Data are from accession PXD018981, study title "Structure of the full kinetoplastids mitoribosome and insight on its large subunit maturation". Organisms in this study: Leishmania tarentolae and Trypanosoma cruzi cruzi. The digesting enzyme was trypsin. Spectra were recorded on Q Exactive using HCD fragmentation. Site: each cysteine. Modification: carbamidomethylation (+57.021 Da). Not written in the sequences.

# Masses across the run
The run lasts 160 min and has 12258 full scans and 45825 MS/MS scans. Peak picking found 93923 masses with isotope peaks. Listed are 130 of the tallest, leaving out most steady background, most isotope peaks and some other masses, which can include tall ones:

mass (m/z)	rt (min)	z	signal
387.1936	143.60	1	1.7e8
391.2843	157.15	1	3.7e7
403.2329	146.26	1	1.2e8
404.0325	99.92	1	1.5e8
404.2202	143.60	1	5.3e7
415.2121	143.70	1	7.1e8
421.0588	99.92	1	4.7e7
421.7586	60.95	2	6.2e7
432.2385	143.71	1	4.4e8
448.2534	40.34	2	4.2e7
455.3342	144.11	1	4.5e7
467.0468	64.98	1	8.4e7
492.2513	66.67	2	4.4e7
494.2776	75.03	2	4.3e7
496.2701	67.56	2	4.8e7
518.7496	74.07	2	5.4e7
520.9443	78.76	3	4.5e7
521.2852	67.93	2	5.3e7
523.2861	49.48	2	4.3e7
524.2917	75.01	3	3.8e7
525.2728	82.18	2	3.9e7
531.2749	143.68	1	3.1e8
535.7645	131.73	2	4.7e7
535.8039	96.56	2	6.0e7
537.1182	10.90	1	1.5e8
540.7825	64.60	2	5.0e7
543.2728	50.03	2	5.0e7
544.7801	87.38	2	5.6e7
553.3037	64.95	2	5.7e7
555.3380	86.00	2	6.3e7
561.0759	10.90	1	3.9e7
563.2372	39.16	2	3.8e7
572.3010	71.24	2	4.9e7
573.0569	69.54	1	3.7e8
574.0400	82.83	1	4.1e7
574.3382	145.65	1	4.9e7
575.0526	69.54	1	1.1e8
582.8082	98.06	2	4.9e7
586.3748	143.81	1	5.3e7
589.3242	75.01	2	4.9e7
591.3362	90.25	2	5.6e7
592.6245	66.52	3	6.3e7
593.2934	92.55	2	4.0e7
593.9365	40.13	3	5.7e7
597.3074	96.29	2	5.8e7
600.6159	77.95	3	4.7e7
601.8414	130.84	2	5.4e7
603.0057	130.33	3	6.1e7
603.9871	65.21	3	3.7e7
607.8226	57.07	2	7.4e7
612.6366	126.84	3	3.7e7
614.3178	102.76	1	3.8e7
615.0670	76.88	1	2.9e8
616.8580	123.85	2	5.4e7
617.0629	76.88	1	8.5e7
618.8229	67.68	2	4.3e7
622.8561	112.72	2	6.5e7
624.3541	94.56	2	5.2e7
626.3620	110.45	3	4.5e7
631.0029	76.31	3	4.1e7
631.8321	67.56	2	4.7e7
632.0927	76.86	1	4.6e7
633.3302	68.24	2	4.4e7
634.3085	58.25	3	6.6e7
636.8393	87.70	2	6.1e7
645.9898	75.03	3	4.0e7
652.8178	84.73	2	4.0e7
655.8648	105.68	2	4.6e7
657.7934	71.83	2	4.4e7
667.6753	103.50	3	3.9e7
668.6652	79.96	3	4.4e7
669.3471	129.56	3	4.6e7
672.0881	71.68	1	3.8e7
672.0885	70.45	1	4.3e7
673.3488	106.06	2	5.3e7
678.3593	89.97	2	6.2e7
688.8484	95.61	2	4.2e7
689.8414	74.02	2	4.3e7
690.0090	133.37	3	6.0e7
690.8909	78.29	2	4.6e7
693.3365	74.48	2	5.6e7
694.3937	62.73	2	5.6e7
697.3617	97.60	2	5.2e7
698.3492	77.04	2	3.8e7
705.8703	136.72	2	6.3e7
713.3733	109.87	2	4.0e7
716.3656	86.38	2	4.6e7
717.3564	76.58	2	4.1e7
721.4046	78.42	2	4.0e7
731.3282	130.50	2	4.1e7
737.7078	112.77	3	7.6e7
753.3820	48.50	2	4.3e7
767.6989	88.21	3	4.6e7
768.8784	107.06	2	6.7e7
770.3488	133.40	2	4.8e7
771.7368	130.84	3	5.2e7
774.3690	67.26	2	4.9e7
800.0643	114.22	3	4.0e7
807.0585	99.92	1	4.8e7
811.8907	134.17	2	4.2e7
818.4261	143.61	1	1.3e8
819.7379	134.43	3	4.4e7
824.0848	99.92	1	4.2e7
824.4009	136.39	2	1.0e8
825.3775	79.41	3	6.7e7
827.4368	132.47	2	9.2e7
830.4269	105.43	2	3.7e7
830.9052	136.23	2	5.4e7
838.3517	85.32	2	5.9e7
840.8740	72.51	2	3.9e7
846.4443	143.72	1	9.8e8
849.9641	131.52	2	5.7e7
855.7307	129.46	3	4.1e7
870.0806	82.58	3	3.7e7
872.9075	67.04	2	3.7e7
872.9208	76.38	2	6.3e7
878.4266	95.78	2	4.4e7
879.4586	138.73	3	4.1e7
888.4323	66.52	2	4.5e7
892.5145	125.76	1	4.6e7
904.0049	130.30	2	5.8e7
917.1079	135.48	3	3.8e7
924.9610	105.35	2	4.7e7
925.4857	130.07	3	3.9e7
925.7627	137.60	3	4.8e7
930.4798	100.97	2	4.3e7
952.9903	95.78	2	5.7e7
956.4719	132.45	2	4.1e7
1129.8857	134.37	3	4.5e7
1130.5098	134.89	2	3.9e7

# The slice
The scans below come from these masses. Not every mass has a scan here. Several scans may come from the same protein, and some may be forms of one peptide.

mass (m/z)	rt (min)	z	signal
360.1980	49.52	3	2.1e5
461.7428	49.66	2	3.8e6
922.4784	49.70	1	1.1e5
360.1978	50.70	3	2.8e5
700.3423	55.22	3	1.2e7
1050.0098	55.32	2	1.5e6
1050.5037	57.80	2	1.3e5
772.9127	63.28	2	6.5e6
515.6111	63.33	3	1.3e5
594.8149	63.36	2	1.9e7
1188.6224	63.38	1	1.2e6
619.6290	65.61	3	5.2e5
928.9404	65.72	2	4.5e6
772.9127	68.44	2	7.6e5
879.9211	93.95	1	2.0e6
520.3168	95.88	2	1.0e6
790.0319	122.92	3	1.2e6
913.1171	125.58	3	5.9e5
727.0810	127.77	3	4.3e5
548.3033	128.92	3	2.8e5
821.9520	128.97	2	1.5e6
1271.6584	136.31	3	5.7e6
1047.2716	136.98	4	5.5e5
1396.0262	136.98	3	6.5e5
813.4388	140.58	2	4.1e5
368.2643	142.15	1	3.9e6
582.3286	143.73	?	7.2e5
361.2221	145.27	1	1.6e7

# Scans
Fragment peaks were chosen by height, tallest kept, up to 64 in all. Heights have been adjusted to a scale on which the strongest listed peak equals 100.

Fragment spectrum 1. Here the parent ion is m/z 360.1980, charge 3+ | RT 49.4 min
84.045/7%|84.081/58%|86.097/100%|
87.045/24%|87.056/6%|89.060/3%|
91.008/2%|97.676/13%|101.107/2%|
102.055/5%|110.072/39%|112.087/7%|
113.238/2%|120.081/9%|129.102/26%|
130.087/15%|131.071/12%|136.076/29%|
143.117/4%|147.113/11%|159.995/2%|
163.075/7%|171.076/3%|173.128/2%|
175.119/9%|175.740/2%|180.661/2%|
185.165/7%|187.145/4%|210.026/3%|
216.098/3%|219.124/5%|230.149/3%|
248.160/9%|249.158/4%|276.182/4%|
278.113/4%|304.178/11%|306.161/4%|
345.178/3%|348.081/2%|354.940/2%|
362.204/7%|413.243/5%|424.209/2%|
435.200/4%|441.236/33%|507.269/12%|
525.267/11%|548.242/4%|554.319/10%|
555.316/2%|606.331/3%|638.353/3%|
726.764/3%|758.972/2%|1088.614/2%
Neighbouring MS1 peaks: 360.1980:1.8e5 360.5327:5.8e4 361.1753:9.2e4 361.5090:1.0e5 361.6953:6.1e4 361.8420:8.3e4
Top candidate: RFHLYNTK
Match confidence: 99%
Protein: tRNA/rRNA methyltransferase SpoU type domain-containing protein (LtaPh_2418100, A0A640KIY7)
Identified fragments: 84.081 = Imm-K-NH3; 86.097 = Imm-L/I; 87.056 = Imm-N; 101.107 = Imm-K; 110.072 = Imm-H; 112.087 = Imm-R-NH3; 120.081 = Imm-F; 129.102 = y1-H2O; 130.087 = y1-NH3; 136.076 = Imm-Y; 147.113 = y1; 216.098 = internal-NT; 230.149 = y2-H2O; 248.160 = y2; 276.182 = a2; 278.113 = internal-YN; 304.178 = b2; 345.178 = y3-NH3; 362.204 = y3; 413.243 = a3; 424.209 = b3-NH3; 441.236 = b3; 525.267 = y4; 554.319 = b4; 638.353 = y5

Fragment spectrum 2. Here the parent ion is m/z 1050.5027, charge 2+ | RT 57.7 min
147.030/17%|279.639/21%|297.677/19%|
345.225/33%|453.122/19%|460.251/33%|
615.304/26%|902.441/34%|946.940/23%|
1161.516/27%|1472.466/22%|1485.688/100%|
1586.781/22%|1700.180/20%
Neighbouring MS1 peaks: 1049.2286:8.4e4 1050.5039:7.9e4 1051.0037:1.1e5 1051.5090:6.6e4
Top candidate: NKEAATPQVSGDAAAGGN(deam)DGLR
Match confidence: 60%
Protein: tRNA/rRNA methyltransferase SpoU type domain-containing protein (LtaPh_2418100, A0A640KIY7), if the peptide is right
Identified fragments: 345.225 = y3; 460.251 = y4; 615.304 = b6; 902.441 = y10; 1161.516 = y13; 1485.688 = y16

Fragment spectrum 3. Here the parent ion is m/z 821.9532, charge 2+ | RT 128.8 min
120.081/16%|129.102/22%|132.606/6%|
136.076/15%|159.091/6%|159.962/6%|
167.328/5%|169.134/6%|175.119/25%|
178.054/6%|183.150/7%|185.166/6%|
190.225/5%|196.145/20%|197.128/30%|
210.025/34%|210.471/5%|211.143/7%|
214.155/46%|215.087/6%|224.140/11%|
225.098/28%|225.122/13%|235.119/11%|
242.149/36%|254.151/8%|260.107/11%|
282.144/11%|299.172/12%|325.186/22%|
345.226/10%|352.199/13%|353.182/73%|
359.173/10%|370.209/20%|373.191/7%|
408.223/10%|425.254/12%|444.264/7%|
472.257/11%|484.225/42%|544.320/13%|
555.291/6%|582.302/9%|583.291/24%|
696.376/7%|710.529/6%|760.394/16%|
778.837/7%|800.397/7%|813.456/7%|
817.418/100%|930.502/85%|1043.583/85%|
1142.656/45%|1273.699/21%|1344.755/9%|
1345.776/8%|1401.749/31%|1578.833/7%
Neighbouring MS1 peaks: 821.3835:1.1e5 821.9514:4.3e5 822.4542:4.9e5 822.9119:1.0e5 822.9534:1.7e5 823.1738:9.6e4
Top candidate: QLGAMVILGSEAQGLR
Match confidence: 99%
Protein: tRNA/rRNA methyltransferase SpoU type domain-containing protein (LtaPh_2418100, A0A640KIY7)
Identified fragments: 175.119 = y1; 214.155 = a2; 224.140 = b2-H2O; 225.122 = b2-NH3; 242.149 = b2; 260.107 = internal-GAM; 282.144 = b3-NH3; 299.172 = b3; 345.226 = y3; 352.199 = b4-H2O; 353.182 = b4-NH3; 359.173 = internal-GAMV; 370.209 = b4; 373.191 = internal-LGAM; 484.225 = b5-NH3; 544.320 = y5; 582.302 = b6-H2O; 583.291 = b6-NH3; 696.376 = b7-NH3; 760.394 = y7; 800.397 = y8-NH3; 817.418 = y8; 930.502 = y9; 1043.583 = y10; 1142.656 = y11; 1273.699 = y12; 1401.749 = y14

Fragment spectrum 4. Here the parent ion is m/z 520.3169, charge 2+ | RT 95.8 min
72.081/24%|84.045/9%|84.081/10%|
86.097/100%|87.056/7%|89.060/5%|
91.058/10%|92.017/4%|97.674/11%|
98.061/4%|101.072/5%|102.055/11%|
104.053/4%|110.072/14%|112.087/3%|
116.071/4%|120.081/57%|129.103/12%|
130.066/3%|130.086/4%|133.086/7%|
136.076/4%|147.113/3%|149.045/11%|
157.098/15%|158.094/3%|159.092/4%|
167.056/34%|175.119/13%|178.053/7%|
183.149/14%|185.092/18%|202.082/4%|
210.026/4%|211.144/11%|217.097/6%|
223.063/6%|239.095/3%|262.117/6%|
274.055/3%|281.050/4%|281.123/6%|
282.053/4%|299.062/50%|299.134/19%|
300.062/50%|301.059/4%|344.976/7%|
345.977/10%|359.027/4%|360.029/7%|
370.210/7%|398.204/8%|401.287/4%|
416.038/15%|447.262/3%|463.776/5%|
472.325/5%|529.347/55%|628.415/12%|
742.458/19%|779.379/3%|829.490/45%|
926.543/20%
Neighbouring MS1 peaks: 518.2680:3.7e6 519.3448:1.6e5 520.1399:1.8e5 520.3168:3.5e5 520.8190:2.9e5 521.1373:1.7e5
Top candidate: IPSNVGALLR
Match confidence: 99%
Protein: tRNA/rRNA methyltransferase SpoU type domain-containing protein (LtaPh_2418100, A0A640KIY7)
Identified fragments: 72.081 = Imm-V; 86.097 = Imm-L/I; 87.056 = Imm-N; 112.087 = Imm-R-NH3; 158.094 = y1-NH3; 175.119 = y1; 183.149 = a2; 211.144 = b2; 281.123 = internal-PSN-H2O; 299.134 = internal-PSN; 398.204 = internal-PSNV; 401.287 = y3; 463.776 = y9²⁺; 472.325 = y4; 529.347 = y5; 628.415 = y6; 742.458 = y7; 829.490 = y8; 926.543 = y9

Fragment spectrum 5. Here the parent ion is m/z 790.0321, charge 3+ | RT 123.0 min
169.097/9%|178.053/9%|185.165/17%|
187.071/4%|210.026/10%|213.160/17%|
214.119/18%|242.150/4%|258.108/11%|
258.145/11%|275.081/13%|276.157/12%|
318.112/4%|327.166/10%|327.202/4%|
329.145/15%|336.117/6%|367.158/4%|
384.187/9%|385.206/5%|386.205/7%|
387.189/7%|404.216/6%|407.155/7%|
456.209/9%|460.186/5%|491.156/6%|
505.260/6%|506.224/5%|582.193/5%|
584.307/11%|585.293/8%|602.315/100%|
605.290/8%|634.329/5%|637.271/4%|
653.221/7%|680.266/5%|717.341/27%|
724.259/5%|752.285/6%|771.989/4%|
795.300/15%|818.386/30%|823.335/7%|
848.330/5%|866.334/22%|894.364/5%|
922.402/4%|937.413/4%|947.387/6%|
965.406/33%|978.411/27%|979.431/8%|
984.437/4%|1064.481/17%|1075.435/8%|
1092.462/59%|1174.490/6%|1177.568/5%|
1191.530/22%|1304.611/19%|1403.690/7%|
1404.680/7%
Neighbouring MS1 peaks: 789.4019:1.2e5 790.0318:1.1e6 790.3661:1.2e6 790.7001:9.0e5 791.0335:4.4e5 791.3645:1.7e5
Top candidate: AAADMGYDAVVLVNCTDPTQEK
Match confidence: 99%
Protein: tRNA/rRNA methyltransferase SpoU type domain-containing protein (LtaPh_2418100, A0A640KIY7)
Identified fragments: 185.165 = internal-VL-CO; 187.071 = internal-AD; 213.160 = internal-VL; 214.119 = b3; 258.108 = internal-QE; 258.145 = y2-H2O; 275.081 = internal-NC; 276.157 = y2; 318.112 = internal-ADM; 327.166 = internal-PTQ; 327.202 = internal-LVN; 329.145 = b4; 336.117 = internal-GYD; 385.206 = internal-DAVV; 386.205 = y3-H2O; 387.189 = y3-NH3; 404.216 = y3; 407.155 = internal-GYDA; 456.209 = internal-PTQE; 460.186 = b5; 491.156 = internal-NCTD; 505.260 = y4; 584.307 = y5-H2O; 585.293 = y5-NH3; 602.315 = y5; 680.266 = b7; 717.341 = y6; 795.300 = b8; 818.386 = y7; 848.330 = b9-H2O; 866.334 = b9; 937.413 = a10; 947.387 = b10-H2O; 965.406 = b10; 978.411 = y8; 1064.481 = b11; 1075.435 = y9-NH3; 1092.462 = y9; 1174.490 = y10-NH3; 1177.568 = b12; 1191.530 = y10; 1304.611 = y11; 1403.690 = y12

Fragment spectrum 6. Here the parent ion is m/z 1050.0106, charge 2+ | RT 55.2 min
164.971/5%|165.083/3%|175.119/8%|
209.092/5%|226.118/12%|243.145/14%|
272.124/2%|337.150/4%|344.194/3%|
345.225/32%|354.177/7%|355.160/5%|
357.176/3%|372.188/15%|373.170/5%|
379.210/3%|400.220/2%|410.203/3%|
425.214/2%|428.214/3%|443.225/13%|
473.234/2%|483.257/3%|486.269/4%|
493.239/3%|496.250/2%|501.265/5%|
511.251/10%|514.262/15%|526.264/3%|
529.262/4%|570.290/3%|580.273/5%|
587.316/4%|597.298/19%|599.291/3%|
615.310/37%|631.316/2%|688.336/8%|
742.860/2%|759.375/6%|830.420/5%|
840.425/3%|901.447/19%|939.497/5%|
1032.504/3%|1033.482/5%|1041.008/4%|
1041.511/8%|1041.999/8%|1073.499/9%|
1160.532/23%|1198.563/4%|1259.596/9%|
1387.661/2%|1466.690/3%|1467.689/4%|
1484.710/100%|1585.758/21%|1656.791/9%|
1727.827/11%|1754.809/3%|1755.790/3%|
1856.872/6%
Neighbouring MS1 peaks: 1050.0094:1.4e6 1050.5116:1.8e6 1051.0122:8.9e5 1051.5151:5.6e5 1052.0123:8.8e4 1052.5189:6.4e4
Top candidate: NKEAATPQVSGDAAAGGNDGLR
Match confidence: 99%
Protein: tRNA/rRNA methyltransferase SpoU type domain-containing protein (LtaPh_2418100, A0A640KIY7)
Identified fragments: 175.119 = y1; 226.118 = b2-NH3; 243.145 = b2; 272.124 = internal-EAA; 344.194 = a3; 345.225 = y3; 354.177 = b3-H2O; 355.160 = b3-NH3; 372.188 = b3; 373.170 = internal-EAAT; 400.220 = internal-KEAA; 425.214 = b4-H2O; 443.225 = b4; 486.269 = a5; 496.250 = b5-H2O; 514.262 = b5; 587.316 = a6; 597.298 = b6-H2O; 615.310 = b6; 631.316 = y6; 688.336 = y7; 742.860 = y16²⁺; 759.375 = y8; 830.420 = y9; 840.425 = b8; 901.447 = y10; 939.497 = b9; 1041.008 = precursor-H2O²⁺; 1041.511 = precursor-H2O²⁺ 13C; 1073.499 = y12; 1160.532 = y13; 1198.563 = b12; 1259.596 = y14; 1387.661 = y15; 1466.690 = y16-H2O; 1467.689 = y16-NH3; 1484.710 = y16; 1585.758 = y17; 1656.791 = y18; 1727.827 = y19; 1754.809 = b19; 1856.872 = y20

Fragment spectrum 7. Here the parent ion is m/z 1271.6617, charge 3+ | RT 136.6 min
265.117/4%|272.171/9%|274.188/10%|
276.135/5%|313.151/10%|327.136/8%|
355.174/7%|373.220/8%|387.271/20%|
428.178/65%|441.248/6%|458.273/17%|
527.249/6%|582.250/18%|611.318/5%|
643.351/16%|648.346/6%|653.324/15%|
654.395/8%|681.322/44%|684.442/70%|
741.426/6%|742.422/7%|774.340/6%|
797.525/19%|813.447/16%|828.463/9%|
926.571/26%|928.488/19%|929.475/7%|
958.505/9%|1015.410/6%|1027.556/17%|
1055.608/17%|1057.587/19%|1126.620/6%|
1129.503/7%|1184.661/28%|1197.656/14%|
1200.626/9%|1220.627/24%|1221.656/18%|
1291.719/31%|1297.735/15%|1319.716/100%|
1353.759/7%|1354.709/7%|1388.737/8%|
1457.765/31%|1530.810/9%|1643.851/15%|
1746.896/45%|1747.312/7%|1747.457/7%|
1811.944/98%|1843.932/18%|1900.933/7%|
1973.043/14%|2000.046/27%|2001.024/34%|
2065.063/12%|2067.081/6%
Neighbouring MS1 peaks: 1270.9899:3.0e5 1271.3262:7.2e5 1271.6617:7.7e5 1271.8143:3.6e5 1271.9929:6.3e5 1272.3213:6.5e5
Top candidate: TYNIRPNVVYVPNTDPGVPAWCLEEELPTVIVR selected as M+2
Match confidence: 99%
Protein: tRNA/rRNA methyltransferase SpoU type domain-containing protein (LtaPh_2418100, A0A640KIY7)
Identified fragments: 265.117 = b2; 274.188 = y2; 313.151 = internal-PNT; 355.174 = internal-PAW; 387.271 = y3; 428.178 = internal-PNTD; 582.250 = internal-PNTDPG; 648.346 = b5; 684.442 = y6; 797.525 = y7; 926.571 = y8; 958.505 = b8; 1055.608 = y9; 1057.587 = b9; 1184.661 = y10; 1220.627 = b10; 1291.719 = a11; 1297.735 = y11; 1319.716 = b11; 1457.765 = y12; 1530.810 = b13; 1643.851 = y13; 1746.896 = b15; 1811.944 = y15; 1843.932 = b16; 1900.933 = b17; 2000.046 = b18; 2065.063 = y18

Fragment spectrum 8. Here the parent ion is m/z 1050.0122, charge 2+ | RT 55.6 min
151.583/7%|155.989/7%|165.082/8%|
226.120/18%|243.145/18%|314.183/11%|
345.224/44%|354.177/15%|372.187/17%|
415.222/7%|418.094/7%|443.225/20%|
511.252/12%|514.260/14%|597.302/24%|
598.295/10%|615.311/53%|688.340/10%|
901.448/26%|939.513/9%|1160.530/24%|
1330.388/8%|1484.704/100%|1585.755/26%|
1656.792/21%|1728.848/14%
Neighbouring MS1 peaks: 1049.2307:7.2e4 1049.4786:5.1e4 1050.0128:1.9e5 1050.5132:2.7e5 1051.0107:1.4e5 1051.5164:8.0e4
Same precursor as scan 6 and at about the same time. Recurring here: that scan's b6, y3, y7, y10, y13, y16, y17 and y18.
Top candidate: NKEAATPQVSGDAAAGGNDGLR
Match confidence: 90%
Protein: tRNA/rRNA methyltransferase SpoU type domain-containing protein (LtaPh_2418100, A0A640KIY7)
Identified fragments: 226.120 = b2-NH3; 243.145 = b2; 345.224 = y3; 354.177 = b3-H2O; 372.187 = b3; 443.225 = b4; 514.260 = b5; 597.302 = b6-H2O; 615.311 = b6; 688.340 = y7; 901.448 = y10; 1160.530 = y13; 1484.704 = y16; 1585.755 = y17; 1656.792 = y18

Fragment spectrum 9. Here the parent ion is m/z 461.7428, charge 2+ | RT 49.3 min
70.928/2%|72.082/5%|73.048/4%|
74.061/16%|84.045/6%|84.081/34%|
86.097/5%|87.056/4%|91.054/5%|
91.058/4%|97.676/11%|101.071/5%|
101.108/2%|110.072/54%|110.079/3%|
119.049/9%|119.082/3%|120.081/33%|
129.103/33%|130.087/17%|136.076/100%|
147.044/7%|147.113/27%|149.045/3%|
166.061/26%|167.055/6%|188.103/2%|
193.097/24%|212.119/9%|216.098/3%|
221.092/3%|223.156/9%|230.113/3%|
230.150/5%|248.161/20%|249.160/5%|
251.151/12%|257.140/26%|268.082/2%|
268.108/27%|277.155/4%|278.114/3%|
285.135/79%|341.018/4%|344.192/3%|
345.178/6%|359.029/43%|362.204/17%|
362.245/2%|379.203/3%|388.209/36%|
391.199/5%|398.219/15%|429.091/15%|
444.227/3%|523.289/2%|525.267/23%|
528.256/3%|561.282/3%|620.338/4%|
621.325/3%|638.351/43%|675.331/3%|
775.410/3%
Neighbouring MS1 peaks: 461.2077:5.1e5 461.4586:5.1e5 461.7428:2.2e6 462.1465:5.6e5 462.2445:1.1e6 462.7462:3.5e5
Relative to scan 1, the neutral mass is about 156.10 Da lighter. The peaks in common include that scan's y1, y2, y3, y4 and y5. Moved by the same mass: scan 1's b3 to 285.135 (b2 here), b4 to 398.219 (b3 here).
Top candidate: FHLYNTK
Match confidence: 99%
Protein: tRNA/rRNA methyltransferase SpoU type domain-containing protein (LtaPh_2418100, A0A640KIY7)
Identified fragments: 74.061 = Imm-T; 84.081 = Imm-K-NH3; 86.097 = Imm-L/I; 87.056 = Imm-N; 101.108 = Imm-K; 110.072 = Imm-H; 120.081 = Imm-F; 129.103 = y1-H2O; 130.087 = y1-NH3; 136.076 = Imm-Y; 147.113 = y1; 188.103 = internal-NT-CO; 216.098 = internal-NT; 223.156 = internal-HL-CO; 230.150 = y2-H2O; 248.161 = y2; 249.160 = internal-LY-CO; 251.151 = internal-HL; 257.140 = a2; 277.155 = internal-LY; 278.114 = internal-YN; 285.135 = b2; 344.192 = y3-H2O; 345.178 = y3-NH3; 362.204 = y3; 379.203 = y6-H2O²⁺; 388.209 = y6²⁺; 391.199 = internal-LYN; 398.219 = b3; 525.267 = y4; 528.256 = internal-HLYN; 561.282 = b4; 620.338 = y5-H2O; 621.325 = y5-NH3; 638.351 = y5; 675.331 = b5; 775.410 = y6

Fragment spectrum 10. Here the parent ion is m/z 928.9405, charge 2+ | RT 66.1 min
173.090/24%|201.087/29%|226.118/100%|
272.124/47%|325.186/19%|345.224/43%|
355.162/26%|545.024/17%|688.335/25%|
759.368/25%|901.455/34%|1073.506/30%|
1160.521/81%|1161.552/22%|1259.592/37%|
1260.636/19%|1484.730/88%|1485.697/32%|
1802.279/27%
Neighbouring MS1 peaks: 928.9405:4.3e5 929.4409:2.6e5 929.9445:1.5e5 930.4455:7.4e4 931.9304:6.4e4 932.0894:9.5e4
Against scan 6, this peptide measures about 242.14 Da lighter. The peaks in common include scan 6's y3, y7, y8, y10, y12, y13, y14 and y16. Moved by the same mass: scan 6's b4 to 201.087 (b2 here), b5 to 272.124 (b3 here).
Top candidate: EAATPQVSGDAAAGGNDGLR
Match confidence: 99%
Protein: tRNA/rRNA methyltransferase SpoU type domain-containing protein (LtaPh_2418100, A0A640KIY7)
Identified fragments: 173.090 = a2; 201.087 = b2; 226.118 = internal-PQ; 272.124 = b3; 325.186 = internal-PQV; 345.224 = y3; 355.162 = b4-H2O; 688.335 = y7; 759.368 = y8; 901.455 = y10; 1073.506 = y12; 1160.521 = y13; 1259.592 = y14; 1484.730 = y16

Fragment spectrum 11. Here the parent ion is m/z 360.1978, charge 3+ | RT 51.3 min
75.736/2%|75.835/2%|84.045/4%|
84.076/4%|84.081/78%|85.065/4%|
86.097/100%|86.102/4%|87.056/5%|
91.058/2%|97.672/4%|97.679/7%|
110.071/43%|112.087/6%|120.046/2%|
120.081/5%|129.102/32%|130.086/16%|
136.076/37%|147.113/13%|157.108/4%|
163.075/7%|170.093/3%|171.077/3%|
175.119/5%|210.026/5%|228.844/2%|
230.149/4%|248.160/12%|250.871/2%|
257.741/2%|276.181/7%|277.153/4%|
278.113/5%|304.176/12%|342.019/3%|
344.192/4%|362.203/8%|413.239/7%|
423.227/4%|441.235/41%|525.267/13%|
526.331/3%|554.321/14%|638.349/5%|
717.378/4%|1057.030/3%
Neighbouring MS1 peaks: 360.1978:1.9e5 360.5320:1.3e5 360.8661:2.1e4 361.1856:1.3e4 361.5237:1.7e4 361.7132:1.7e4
Same precursor as scan 1, but 2 min later. Recurring here: that scan's b2, b3, b4, y1, y2, y3, y4 and y5.
Top candidate: RFHLYNTK
Match confidence: 99%
Protein: tRNA/rRNA methyltransferase SpoU type domain-containing protein (LtaPh_2418100, A0A640KIY7)
Identified fragments: 84.081 = Imm-K-NH3; 86.097 = Imm-L/I; 87.056 = Imm-N; 110.071 = Imm-H; 112.087 = Imm-R-NH3; 120.081 = Imm-F; 129.102 = y1-H2O; 130.086 = y1-NH3; 136.076 = Imm-Y; 147.113 = y1; 230.149 = y2-H2O; 248.160 = y2; 276.181 = a2; 277.153 = internal-LY; 278.113 = internal-YN; 304.176 = b2; 344.192 = y3-H2O; 362.203 = y3; 413.239 = a3; 423.227 = b3-H2O; 441.235 = b3; 525.267 = y4; 554.321 = b4; 638.349 = y5; 717.378 = b5

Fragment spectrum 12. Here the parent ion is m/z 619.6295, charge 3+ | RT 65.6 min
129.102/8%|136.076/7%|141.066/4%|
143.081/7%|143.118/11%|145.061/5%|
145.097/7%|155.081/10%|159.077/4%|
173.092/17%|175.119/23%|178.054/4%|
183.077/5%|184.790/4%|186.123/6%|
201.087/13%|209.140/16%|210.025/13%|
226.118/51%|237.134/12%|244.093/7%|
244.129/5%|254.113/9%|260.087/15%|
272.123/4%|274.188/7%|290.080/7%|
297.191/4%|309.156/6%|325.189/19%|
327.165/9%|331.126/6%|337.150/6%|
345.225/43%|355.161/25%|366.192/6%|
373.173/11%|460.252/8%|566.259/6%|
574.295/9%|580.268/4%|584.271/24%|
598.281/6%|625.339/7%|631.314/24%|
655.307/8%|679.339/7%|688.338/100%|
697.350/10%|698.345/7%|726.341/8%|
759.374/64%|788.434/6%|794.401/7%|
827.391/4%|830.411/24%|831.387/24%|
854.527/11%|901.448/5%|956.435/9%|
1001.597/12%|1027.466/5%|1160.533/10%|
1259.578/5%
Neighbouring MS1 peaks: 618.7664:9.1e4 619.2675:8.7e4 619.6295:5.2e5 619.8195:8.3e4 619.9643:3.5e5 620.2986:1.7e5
Same neutral mass as scan 10, at another charge and at about the same time. Recurring here: that scan's b2, b3, y3, y7, y8, y10 and y13.
Top candidate: EAATPQVSGDAAAGGNDGLR
Match confidence: 99%
Protein: tRNA/rRNA methyltransferase SpoU type domain-containing protein (LtaPh_2418100, A0A640KIY7)
Identified fragments: 143.081 = internal-AA; 145.061 = internal-SG; 173.092 = a2; 175.119 = y1; 183.077 = b2-H2O; 201.087 = b2; 226.118 = internal-PQ; 244.093 = internal-GDA; 244.129 = a3; 254.113 = b3-H2O; 260.087 = internal-SGD; 272.123 = b3; 309.156 = internal-TPQ-H2O; 325.189 = internal-PQV; 327.165 = internal-TPQ; 331.126 = internal-SGDA; 345.225 = y3; 355.161 = b4-H2O; 373.173 = b4; 460.252 = y4; 574.295 = y5; 580.268 = b6-H2O; 584.271 = internal-PQVSGD; 598.281 = b6; 631.314 = y6; 679.339 = b7-H2O; 688.338 = y7; 697.350 = b7; 759.374 = y8; 830.411 = y9; 901.448 = y10; 956.435 = b10; 1027.466 = b11; 1160.533 = y13

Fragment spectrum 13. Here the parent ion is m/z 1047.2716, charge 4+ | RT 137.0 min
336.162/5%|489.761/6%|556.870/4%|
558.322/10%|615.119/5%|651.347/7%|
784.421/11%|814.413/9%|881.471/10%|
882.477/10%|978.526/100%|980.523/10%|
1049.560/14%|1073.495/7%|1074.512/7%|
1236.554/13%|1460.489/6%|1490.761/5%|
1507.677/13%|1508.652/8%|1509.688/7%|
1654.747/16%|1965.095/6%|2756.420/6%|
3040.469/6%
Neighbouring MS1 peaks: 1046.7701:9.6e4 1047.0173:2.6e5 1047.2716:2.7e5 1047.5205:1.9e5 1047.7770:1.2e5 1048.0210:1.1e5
Top candidate: HLLSAEYSDGYAAEFPLPVNCVTDATSLLAPPPEPVQSK selected as M+2
Match confidence: 90%
Protein: tRNA/rRNA methyltransferase SpoU type domain-containing protein (LtaPh_2418100, A0A640KIY7)
Identified fragments: 489.761 = y9²⁺; 558.322 = y5; 651.347 = b6; 784.421 = y7; 814.413 = b7; 881.471 = y8; 882.477 = y8 13C; 978.526 = y9; 1049.560 = y10; 1073.495 = b10; 1236.554 = b11; 1507.677 = b14; 1654.747 = b15

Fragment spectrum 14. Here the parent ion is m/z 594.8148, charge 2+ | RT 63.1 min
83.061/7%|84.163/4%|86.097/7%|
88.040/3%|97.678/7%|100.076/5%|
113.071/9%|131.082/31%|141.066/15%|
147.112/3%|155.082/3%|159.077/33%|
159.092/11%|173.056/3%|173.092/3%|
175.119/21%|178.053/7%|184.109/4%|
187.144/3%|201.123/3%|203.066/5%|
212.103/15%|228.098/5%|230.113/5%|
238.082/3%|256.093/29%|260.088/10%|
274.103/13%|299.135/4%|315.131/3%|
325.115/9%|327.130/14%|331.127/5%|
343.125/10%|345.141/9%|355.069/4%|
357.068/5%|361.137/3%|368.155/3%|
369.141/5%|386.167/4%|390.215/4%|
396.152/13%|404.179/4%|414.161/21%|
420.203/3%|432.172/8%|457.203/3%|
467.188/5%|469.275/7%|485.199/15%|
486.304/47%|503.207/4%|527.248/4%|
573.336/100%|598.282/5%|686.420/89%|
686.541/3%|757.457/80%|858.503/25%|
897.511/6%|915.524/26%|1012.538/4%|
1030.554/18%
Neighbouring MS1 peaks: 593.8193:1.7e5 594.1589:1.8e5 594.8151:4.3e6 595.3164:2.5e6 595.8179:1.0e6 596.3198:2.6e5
Top candidate: ASDGTALSPTLR
Match confidence: 99%
Protein: tRNA/rRNA methyltransferase SpoU type domain-containing protein (LtaPh_2418100, A0A640KIY7)
Identified fragments: 86.097 = Imm-L/I; 88.040 = Imm-D; 131.082 = a2; 141.066 = b2-H2O; 155.082 = internal-TA-H2O; 159.077 = b2; 173.056 = internal-DG; 173.092 = internal-TA; 175.119 = y1; 201.123 = internal-LS; 203.066 = internal-SD; 212.103 = internal-GTA-H2O; 230.113 = internal-GTA; 256.093 = b3-H2O; 260.088 = internal-SDG; 274.103 = b3; 331.127 = b4; 345.141 = internal-DGTA; 361.137 = internal-SDGT; 404.179 = a5; 414.161 = b5-H2O; 432.172 = b5; 469.275 = y4-NH3; 485.199 = b6-H2O; 486.304 = y4; 503.207 = b6; 573.336 = y5; 598.282 = b7-H2O; 686.420 = y6; 757.457 = y7; 858.503 = y8; 897.511 = y9-H2O; 915.524 = y9; 1012.538 = y10-H2O; 1030.554 = y10

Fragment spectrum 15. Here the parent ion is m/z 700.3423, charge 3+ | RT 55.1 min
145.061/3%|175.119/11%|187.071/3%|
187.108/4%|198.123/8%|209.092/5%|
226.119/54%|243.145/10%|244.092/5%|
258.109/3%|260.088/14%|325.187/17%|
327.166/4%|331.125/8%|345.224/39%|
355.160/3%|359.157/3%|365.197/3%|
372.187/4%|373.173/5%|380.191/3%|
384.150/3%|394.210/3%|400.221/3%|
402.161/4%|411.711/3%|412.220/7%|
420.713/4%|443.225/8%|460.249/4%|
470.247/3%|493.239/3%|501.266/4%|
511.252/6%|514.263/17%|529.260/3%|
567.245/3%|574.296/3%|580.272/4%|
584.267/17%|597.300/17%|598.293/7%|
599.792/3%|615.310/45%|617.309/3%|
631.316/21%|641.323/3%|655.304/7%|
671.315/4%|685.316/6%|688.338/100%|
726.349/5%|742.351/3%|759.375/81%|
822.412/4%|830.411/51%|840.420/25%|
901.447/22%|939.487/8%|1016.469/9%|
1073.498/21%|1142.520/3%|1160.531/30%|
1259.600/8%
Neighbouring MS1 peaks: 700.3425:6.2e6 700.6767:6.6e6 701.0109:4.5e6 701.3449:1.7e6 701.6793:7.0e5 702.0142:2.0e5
The same neutral mass as scan 6, at another charge and at about the same time. Recurring here: that scan's y6, y7, y8, y9, y10, y12, y13 and y14.
Top candidate: NKEAATPQVSGDAAAGGNDGLR
Match confidence: 99%
Protein: tRNA/rRNA methyltransferase SpoU type domain-containing protein (LtaPh_2418100, A0A640KIY7)
Identified fragments: 145.061 = internal-SG; 175.119 = y1; 187.071 = internal-DA; 187.108 = internal-VS; 226.119 = b2-NH3; 243.145 = b2; 244.092 = internal-GDA; 258.109 = internal-DAA; 260.088 = internal-SGD; 325.187 = internal-PQV; 327.166 = internal-TPQ; 331.125 = internal-SGDA; 345.224 = y3; 355.160 = b3-NH3; 359.157 = internal-VSGD; 372.187 = b3; 373.173 = internal-EAAT; 380.191 = y8²⁺; 400.221 = internal-KEAA; 411.711 = b8-H2O²⁺; 412.220 = internal-PQVS; 420.713 = b8²⁺; 443.225 = b4; 460.249 = y4; 470.247 = b9²⁺; 514.263 = b5; 574.296 = y5; 584.267 = internal-PQVSGD; 597.300 = b6-H2O; 599.792 = b12²⁺; 615.310 = b6; 631.316 = y6; 671.315 = y7-NH3; 688.338 = y7; 726.349 = b16-NH3²⁺; 742.351 = y8-NH3; 759.375 = y8; 822.412 = b8-H2O; 830.411 = y9; 840.420 = b8; 901.447 = y10; 939.487 = b9; 1016.469 = y11; 1073.498 = y12; 1142.520 = y13-H2O; 1160.531 = y13; 1259.600 = y14

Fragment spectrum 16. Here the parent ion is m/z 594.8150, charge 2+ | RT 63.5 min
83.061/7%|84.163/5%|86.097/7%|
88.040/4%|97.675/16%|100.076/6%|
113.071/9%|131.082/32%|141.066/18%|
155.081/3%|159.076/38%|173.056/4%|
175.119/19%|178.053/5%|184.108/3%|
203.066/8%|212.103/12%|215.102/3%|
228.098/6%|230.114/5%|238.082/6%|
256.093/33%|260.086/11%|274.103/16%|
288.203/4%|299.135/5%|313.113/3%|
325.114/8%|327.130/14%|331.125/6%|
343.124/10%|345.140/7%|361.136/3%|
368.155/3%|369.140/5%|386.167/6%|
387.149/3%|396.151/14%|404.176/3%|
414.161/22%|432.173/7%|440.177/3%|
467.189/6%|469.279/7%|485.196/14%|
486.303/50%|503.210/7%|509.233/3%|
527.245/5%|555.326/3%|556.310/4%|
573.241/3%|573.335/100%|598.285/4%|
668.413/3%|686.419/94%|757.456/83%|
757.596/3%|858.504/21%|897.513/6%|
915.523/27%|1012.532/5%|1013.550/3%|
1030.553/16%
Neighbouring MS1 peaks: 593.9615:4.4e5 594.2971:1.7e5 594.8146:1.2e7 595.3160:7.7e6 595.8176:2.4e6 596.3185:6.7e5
The same precursor as scan 14 and at about the same time. Shared peaks include scan 14's y1, y4, y5, y6, y7, y8, y9 and y10.
Top candidate: ASDGTALSPTLR
Match confidence: 99%
Protein: tRNA/rRNA methyltransferase SpoU type domain-containing protein (LtaPh_2418100, A0A640KIY7)
Identified fragments: 86.097 = Imm-L/I; 88.040 = Imm-D; 131.082 = a2; 141.066 = b2-H2O; 159.076 = b2; 173.056 = internal-DG; 175.119 = y1; 203.066 = internal-SD; 212.103 = internal-GTA-H2O; 230.114 = internal-GTA; 256.093 = b3-H2O; 260.086 = internal-SDG; 274.103 = b3; 288.203 = y2; 313.113 = b4-H2O; 331.125 = b4; 345.140 = internal-DGTA; 361.136 = internal-SDGT; 404.176 = a5; 414.161 = b5-H2O; 432.173 = b5; 469.279 = y4-NH3; 485.196 = b6-H2O; 486.303 = y4; 503.210 = b6; 555.326 = y5-H2O; 556.310 = y5-NH3; 573.335 = y5; 598.285 = b7-H2O; 668.413 = y6-H2O; 686.419 = y6; 757.456 = y7; 858.504 = y8; 897.513 = y9-H2O; 915.523 = y9; 1030.553 = y10

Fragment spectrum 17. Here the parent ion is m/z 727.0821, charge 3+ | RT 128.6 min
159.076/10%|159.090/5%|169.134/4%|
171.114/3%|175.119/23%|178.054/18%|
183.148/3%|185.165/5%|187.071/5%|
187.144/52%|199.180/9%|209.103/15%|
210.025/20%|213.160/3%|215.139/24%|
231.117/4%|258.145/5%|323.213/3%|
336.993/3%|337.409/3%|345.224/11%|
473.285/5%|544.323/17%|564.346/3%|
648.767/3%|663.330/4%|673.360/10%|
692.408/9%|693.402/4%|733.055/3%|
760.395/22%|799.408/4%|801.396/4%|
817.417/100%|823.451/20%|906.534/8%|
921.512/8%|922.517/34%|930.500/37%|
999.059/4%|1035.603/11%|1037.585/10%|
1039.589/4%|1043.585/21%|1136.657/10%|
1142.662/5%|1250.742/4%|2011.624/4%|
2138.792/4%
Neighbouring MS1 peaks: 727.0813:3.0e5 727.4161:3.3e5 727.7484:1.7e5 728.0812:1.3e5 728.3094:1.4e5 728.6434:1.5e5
Compared with scan 3, this peptide measures about 536.33 Da heavier. The peaks in common include that scan's y1, y3, y5, y7, y8, y9, y10 and y11. Shifted by that mass: that scan's b4 to 906.534 (b9 here).
Top candidate: TLPPKQLGAMVILGSEAQGLR
Match confidence: 99%
Protein: tRNA/rRNA methyltransferase SpoU type domain-containing protein (LtaPh_2418100, A0A640KIY7)
Identified fragments: 171.114 = internal-LG; 175.119 = y1; 185.165 = internal-VI-CO; 187.144 = a2; 213.160 = internal-VI; 215.139 = b2; 231.117 = internal-MV; 258.145 = internal-LGS; 345.224 = y3; 473.285 = y4; 544.323 = y5; 673.360 = y6; 693.402 = y20³⁺; 760.395 = y7; 799.408 = y8-H2O; 817.417 = y8; 906.534 = b9; 930.500 = y9; 1037.585 = b10; 1039.589 = y20²⁺; 1043.585 = y10; 1136.657 = b11; 1142.662 = y11

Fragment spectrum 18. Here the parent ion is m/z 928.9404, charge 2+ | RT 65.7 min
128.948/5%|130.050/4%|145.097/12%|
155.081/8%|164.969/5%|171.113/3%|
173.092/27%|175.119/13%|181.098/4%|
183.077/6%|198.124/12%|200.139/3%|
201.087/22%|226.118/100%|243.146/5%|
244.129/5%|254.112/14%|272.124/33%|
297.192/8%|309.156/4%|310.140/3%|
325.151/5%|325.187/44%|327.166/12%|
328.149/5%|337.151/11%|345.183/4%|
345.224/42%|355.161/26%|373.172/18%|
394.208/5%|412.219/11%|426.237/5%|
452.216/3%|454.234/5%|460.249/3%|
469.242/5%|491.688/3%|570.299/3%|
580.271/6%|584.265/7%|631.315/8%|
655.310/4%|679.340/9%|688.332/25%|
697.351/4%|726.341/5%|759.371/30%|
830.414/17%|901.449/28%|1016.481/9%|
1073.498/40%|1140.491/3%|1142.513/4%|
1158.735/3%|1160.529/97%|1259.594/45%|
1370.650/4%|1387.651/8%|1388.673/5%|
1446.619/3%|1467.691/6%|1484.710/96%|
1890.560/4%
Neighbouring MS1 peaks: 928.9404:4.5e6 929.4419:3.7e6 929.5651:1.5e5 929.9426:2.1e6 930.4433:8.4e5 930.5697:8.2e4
The same precursor as scan 10 and at about the same time. The peaks in common include that scan's y3, y7, y8, y10, y12, y13, y14 and y16.
Top candidate: EAATPQVSGDAAAGGNDGLR
Match confidence: 99%
Protein: tRNA/rRNA methyltransferase SpoU type domain-containing protein (LtaPh_2418100, A0A640KIY7)
Identified fragments: 171.113 = internal-GL; 173.092 = a2; 175.119 = y1; 183.077 = b2-H2O; 198.124 = internal-PQ-CO; 201.087 = b2; 226.118 = internal-PQ; 244.129 = a3; 254.112 = b3-H2O; 272.124 = b3; 309.156 = internal-TPQ-H2O; 325.187 = internal-PQV; 327.166 = internal-TPQ; 345.224 = y3; 355.161 = b4-H2O; 373.172 = b4; 412.219 = internal-PQVS; 426.237 = internal-TPQV; 452.216 = b5-H2O; 460.249 = y4; 469.242 = internal-PQVSG; 580.271 = b6-H2O; 584.265 = internal-PQVSGD; 631.315 = y6; 679.340 = b7-H2O; 688.332 = y7; 697.351 = b7; 759.371 = y8; 830.414 = y9; 901.449 = y10; 1016.481 = y11; 1073.498 = y12; 1142.513 = y13-H2O; 1160.529 = y13; 1259.594 = y14; 1387.651 = y15; 1467.691 = y16-NH3; 1484.710 = y16

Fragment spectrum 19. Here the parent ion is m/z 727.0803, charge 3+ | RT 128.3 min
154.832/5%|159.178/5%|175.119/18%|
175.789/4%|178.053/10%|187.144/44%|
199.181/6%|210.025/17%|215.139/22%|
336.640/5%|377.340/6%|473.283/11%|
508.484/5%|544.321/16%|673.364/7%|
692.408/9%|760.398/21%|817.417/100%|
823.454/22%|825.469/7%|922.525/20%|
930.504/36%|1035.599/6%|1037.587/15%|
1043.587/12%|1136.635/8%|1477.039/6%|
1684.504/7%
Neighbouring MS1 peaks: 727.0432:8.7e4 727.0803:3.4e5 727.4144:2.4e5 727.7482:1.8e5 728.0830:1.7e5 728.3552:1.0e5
Same precursor as scan 17 and at about the same time. Shared peaks include that scan's y1, y4, y5, y6, y7, y8, y9 and y10.
Top candidate: TLPPKQLGAMVILGSEAQGLR
Match confidence: 99%
Protein: tRNA/rRNA methyltransferase SpoU type domain-containing protein (LtaPh_2418100, A0A640KIY7)
Identified fragments: 175.119 = y1; 187.144 = a2; 215.139 = b2; 473.283 = y4; 544.321 = y5; 673.364 = y6; 760.398 = y7; 817.417 = y8; 930.504 = y9; 1037.587 = b10; 1043.587 = y10

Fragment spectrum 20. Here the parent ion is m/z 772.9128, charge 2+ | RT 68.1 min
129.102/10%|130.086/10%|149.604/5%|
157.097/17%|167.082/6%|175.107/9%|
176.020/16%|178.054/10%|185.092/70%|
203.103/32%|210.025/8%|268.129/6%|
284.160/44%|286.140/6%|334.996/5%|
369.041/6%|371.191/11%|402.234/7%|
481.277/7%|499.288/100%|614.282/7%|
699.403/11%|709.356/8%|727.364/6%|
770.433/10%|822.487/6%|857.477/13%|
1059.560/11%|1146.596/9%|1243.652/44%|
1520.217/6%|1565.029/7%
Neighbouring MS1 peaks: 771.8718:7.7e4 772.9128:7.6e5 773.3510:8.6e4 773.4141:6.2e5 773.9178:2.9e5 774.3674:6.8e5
Top candidate: TTVPSTTSASLPPSAK
Match confidence: 99%
Protein: tRNA/rRNA methyltransferase SpoU type domain-containing protein (LtaPh_2418100, A0A640KIY7)
Identified fragments: 129.102 = y1-H2O; 130.086 = y1-NH3; 175.107 = a2; 185.092 = b2-H2O; 203.103 = b2; 268.129 = internal-PST-H2O; 284.160 = b3-H2O; 286.140 = internal-PST; 402.234 = y4; 481.277 = y5-H2O; 499.288 = y5; 699.403 = y7; 770.433 = y8; 857.477 = y9; 1059.560 = y11; 1146.596 = y12; 1243.652 = y13

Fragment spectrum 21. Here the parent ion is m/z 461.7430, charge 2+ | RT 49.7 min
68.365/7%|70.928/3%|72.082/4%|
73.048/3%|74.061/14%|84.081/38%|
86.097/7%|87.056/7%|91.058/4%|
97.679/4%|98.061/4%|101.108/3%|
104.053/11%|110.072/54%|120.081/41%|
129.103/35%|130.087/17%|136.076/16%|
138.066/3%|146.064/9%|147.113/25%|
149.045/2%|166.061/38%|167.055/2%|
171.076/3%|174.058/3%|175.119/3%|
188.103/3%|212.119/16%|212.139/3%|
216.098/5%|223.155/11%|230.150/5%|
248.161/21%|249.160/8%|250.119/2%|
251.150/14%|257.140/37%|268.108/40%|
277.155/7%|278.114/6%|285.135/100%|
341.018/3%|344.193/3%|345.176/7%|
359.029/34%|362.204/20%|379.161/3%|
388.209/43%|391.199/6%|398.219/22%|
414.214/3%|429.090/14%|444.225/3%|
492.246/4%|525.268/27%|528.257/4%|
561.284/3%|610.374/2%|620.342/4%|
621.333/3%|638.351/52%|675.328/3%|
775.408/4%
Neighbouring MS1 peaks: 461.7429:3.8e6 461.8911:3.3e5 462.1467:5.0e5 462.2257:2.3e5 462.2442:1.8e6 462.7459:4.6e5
The same precursor as scan 9 and at about the same time. Shared peaks include scan 9's b5, y1, y2, y3, y4, y5, y6 and y6²⁺.
Top candidate: FHLYNTK
Match confidence: 99%
Protein: tRNA/rRNA methyltransferase SpoU type domain-containing protein (LtaPh_2418100, A0A640KIY7)
Identified fragments: 74.061 = Imm-T; 84.081 = Imm-K-NH3; 86.097 = Imm-L/I; 87.056 = Imm-N; 101.108 = Imm-K; 110.072 = Imm-H; 120.081 = Imm-F; 129.103 = y1-H2O; 130.087 = y1-NH3; 136.076 = Imm-Y; 147.113 = y1; 188.103 = internal-NT-CO; 216.098 = internal-NT; 223.155 = internal-HL-CO; 230.150 = y2-H2O; 248.161 = y2; 249.160 = internal-LY-CO; 250.119 = internal-YN-CO; 251.150 = internal-HL; 257.140 = a2; 277.155 = internal-LY; 278.114 = internal-YN; 285.135 = b2; 344.193 = y3-H2O; 345.176 = y3-NH3; 362.204 = y3; 379.161 = internal-YNT; 388.209 = y6²⁺; 391.199 = internal-LYN; 398.219 = b3; 414.214 = internal-HLY; 492.246 = internal-LYNT; 525.268 = y4; 528.257 = internal-HLYN; 561.284 = b4; 620.342 = y5-H2O; 638.351 = y5; 675.328 = b5; 775.408 = y6

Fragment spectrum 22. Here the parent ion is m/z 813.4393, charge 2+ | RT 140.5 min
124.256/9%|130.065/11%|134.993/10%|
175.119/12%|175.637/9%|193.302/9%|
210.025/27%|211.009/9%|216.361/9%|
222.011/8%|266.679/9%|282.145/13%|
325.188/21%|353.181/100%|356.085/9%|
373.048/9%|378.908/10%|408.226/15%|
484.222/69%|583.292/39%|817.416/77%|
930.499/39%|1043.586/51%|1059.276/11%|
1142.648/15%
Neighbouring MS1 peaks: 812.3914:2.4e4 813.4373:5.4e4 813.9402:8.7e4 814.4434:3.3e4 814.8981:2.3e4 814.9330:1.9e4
Compared with scan 3, the neutral mass is about 17.03 Da lighter. Shared peaks include that scan's y1, y8, y9, y10 and y11. Shifted by that mass: scan 3's b3 to 282.145, b4 to 353.181.
Top candidate: (pyro)-QLGAMVILGSEAQGLR
Match confidence: 90%
Protein: tRNA/rRNA methyltransferase SpoU type domain-containing protein (LtaPh_2418100, A0A640KIY7)
Identified fragments: 175.119 = y1; 282.145 = b3; 325.188 = a4; 353.181 = b4; 484.222 = b5; 583.292 = b6; 817.416 = y8; 930.499 = y9; 1043.586 = y10; 1142.648 = y11

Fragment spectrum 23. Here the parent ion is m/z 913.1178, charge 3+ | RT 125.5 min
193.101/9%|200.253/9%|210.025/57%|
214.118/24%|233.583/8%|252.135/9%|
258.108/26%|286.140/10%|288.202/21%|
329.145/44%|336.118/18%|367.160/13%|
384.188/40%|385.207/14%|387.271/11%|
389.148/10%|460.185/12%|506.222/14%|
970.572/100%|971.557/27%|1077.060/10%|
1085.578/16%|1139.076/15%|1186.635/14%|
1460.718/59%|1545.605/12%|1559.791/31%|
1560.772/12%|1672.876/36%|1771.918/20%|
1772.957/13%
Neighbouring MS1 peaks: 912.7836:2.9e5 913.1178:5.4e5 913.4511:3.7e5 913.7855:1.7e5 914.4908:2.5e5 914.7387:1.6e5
Top candidate: AAADMGYDAVVLVNCTDPTQEKVLR selected as M+1
Match confidence: 99%
Protein: tRNA/rRNA methyltransferase SpoU type domain-containing protein (LtaPh_2418100, A0A640KIY7)
Identified fragments: 214.118 = b3; 258.108 = internal-QE; 286.140 = internal-DAV; 288.202 = y2; 329.145 = b4; 336.118 = internal-GYD; 385.207 = internal-DAVV; 387.271 = y3; 389.148 = internal-AADM; 460.185 = b5; 970.572 = y8; 1085.578 = y9; 1139.076 = y20²⁺; 1186.635 = y10; 1460.718 = y12; 1559.791 = y13; 1672.876 = y14; 1771.918 = y15

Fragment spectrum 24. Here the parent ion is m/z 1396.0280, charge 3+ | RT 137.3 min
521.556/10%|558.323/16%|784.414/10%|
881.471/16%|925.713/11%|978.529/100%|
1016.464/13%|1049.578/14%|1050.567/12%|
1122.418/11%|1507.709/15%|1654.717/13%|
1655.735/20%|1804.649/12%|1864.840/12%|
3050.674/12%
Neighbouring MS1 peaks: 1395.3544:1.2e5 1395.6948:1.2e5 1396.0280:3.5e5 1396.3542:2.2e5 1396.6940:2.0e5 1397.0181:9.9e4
Top candidate: HLLSAEYSDGYAAEFPLPVNCVTDATSLLAPPPEPVQSK selected as M+2
Match confidence: 60%
Protein: tRNA/rRNA methyltransferase SpoU type domain-containing protein (LtaPh_2418100, A0A640KIY7), if the peptide is right
Identified fragments: 558.323 = y5; 784.414 = y7; 881.471 = y8; 978.529 = y9; 1016.464 = b9; 1049.578 = y10; 1654.717 = b15; 1655.735 = b15 13C; 1864.840 = b17

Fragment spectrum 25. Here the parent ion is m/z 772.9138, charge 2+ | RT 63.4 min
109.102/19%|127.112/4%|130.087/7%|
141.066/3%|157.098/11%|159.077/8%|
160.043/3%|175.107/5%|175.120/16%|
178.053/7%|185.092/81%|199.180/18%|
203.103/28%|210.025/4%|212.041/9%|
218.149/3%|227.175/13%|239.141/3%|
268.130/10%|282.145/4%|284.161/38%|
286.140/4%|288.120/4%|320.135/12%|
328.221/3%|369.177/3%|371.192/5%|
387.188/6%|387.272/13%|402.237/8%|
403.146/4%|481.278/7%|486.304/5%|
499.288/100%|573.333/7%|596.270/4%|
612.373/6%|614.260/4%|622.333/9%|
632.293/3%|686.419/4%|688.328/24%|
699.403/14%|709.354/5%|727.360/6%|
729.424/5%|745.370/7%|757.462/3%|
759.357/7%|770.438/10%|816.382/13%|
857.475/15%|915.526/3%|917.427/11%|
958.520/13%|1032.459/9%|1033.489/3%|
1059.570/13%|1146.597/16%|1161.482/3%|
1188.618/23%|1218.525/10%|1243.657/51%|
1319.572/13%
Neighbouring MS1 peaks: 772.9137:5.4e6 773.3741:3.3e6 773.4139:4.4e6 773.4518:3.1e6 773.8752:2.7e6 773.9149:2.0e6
The same precursor as scan 20, but 5 min earlier. The peaks in common include that scan's y4, y5, y7, y8, y9, y11, y12 and y13.
Top candidate: TTVPSTTSASLPPSAK
Match confidence: 99%
Protein: tRNA/rRNA methyltransferase SpoU type domain-containing protein (LtaPh_2418100, A0A640KIY7)
Identified fragments: 130.087 = y1-NH3; 141.066 = internal-SA-H2O; 159.077 = internal-SA; 175.107 = a2; 185.092 = b2-H2O; 203.103 = b2; 218.149 = y2; 268.130 = internal-PST-H2O; 282.145 = internal-PPS; 284.161 = b3-H2O; 286.140 = internal-PST; 387.188 = internal-PSTT; 402.237 = y4; 481.278 = y5-H2O; 499.288 = y5; 612.373 = y6; 622.333 = y13²⁺; 699.403 = y7; 770.438 = y8; 857.475 = y9; 958.520 = y10; 1059.570 = y11; 1146.597 = y12; 1243.657 = y13

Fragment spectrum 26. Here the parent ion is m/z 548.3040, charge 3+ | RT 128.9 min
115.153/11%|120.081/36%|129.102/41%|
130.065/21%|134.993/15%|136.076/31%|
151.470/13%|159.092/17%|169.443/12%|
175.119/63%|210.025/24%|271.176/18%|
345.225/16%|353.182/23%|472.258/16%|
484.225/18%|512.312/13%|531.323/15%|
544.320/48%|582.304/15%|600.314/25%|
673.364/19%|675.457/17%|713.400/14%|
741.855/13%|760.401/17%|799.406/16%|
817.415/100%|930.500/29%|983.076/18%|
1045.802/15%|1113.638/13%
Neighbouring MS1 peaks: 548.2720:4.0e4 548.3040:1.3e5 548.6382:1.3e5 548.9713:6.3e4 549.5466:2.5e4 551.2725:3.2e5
Same neutral mass as scan 3, in a different charge state and at about the same time. Shared peaks include scan 3's y1, y3, y5, y7, y8 and y9.
Top candidate: QLGAMVILGSEAQGLR
Match confidence: 99%
Protein: tRNA/rRNA methyltransferase SpoU type domain-containing protein (LtaPh_2418100, A0A640KIY7)
Identified fragments: 175.119 = y1; 271.176 = a3; 345.225 = y3; 353.182 = b4-NH3; 484.225 = b5-NH3; 544.320 = y5; 582.304 = b6-H2O; 600.314 = b6; 673.364 = y6; 713.400 = b7; 760.401 = y7; 799.406 = y8-H2O; 817.415 = y8; 930.500 = y9

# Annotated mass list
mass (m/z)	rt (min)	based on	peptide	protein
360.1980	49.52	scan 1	RFHLYNTK	tRNA/rRNA methyltransferase SpoU type domain-containing protein (A0A640KIY7)
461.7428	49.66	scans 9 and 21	FHLYNTK	tRNA/rRNA methyltransferase SpoU type domain-containing protein (A0A640KIY7)
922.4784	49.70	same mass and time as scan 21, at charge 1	FHLYNTK	tRNA/rRNA methyltransferase SpoU type domain-containing protein (A0A640KIY7)
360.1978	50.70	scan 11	RFHLYNTK	tRNA/rRNA methyltransferase SpoU type domain-containing protein (A0A640KIY7)
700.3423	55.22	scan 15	NKEAATPQVSGDAAAGGNDGLR	tRNA/rRNA methyltransferase SpoU type domain-containing protein (A0A640KIY7)
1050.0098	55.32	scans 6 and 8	NKEAATPQVSGDAAAGGNDGLR	tRNA/rRNA methyltransferase SpoU type domain-containing protein (A0A640KIY7)
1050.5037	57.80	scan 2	NKEAATPQVSGDAAAGGN(deam)DGLR (uncertain)	tRNA/rRNA methyltransferase SpoU type domain-containing protein (A0A640KIY7), if the peptide is right
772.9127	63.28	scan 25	TTVPSTTSASLPPSAK	tRNA/rRNA methyltransferase SpoU type domain-containing protein (A0A640KIY7)
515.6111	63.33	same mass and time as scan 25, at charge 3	TTVPSTTSASLPPSAK	tRNA/rRNA methyltransferase SpoU type domain-containing protein (A0A640KIY7)
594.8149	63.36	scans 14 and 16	ASDGTALSPTLR	tRNA/rRNA methyltransferase SpoU type domain-containing protein (A0A640KIY7)
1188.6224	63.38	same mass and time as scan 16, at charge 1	ASDGTALSPTLR	tRNA/rRNA methyltransferase SpoU type domain-containing protein (A0A640KIY7)
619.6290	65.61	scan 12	EAATPQVSGDAAAGGNDGLR	tRNA/rRNA methyltransferase SpoU type domain-containing protein (A0A640KIY7)
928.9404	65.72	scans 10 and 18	EAATPQVSGDAAAGGNDGLR	tRNA/rRNA methyltransferase SpoU type domain-containing protein (A0A640KIY7)
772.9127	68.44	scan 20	TTVPSTTSASLPPSAK	tRNA/rRNA methyltransferase SpoU type domain-containing protein (A0A640KIY7)
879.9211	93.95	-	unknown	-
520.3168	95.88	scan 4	IPSNVGALLR	tRNA/rRNA methyltransferase SpoU type domain-containing protein (A0A640KIY7)
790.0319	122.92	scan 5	AAADMGYDAVVLVNCTDPTQEK	tRNA/rRNA methyltransferase SpoU type domain-containing protein (A0A640KIY7)
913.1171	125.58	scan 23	AAADMGYDAVVLVNCTDPTQEKVLR selected as M+1	tRNA/rRNA methyltransferase SpoU type domain-containing protein (A0A640KIY7)
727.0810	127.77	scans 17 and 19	TLPPKQLGAMVILGSEAQGLR	tRNA/rRNA methyltransferase SpoU type domain-containing protein (A0A640KIY7)
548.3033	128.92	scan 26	QLGAMVILGSEAQGLR	tRNA/rRNA methyltransferase SpoU type domain-containing protein (A0A640KIY7)
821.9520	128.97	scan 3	QLGAMVILGSEAQGLR	tRNA/rRNA methyltransferase SpoU type domain-containing protein (A0A640KIY7)
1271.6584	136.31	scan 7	TYNIRPNVVYVPNTDPGVPAWCLEEELPTVIVR selected as M+2	tRNA/rRNA methyltransferase SpoU type domain-containing protein (A0A640KIY7)
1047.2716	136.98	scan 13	HLLSAEYSDGYAAEFPLPVNCVTDATSLLAPPPEPVQSK selected as M+2	tRNA/rRNA methyltransferase SpoU type domain-containing protein (A0A640KIY7)
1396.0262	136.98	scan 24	HLLSAEYSDGYAAEFPLPVNCVTDATSLLAPPPEPVQSK selected as M+2 (uncertain)	tRNA/rRNA methyltransferase SpoU type domain-containing protein (A0A640KIY7), if the peptide is right
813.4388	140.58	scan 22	(pyro)-QLGAMVILGSEAQGLR	tRNA/rRNA methyltransferase SpoU type domain-containing protein (A0A640KIY7)
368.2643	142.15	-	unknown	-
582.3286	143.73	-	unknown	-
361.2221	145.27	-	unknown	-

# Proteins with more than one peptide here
- Scans 1, 3, 4, 5, 6, 7, 8, 9, 10, 11, 12, 13, 14, 15, 16, 17, 18, 19, 20, 21, 22, 23, 25 and 26: 13 peptides of tRNA/rRNA methyltransferase SpoU type domain-containing protein (LtaPh_2418100, A0A640KIY7). These scans cover residues 165-197, 206-260, 292-338 and 382-432 of its 514 residues. Scans 2 and 24 may belong here too.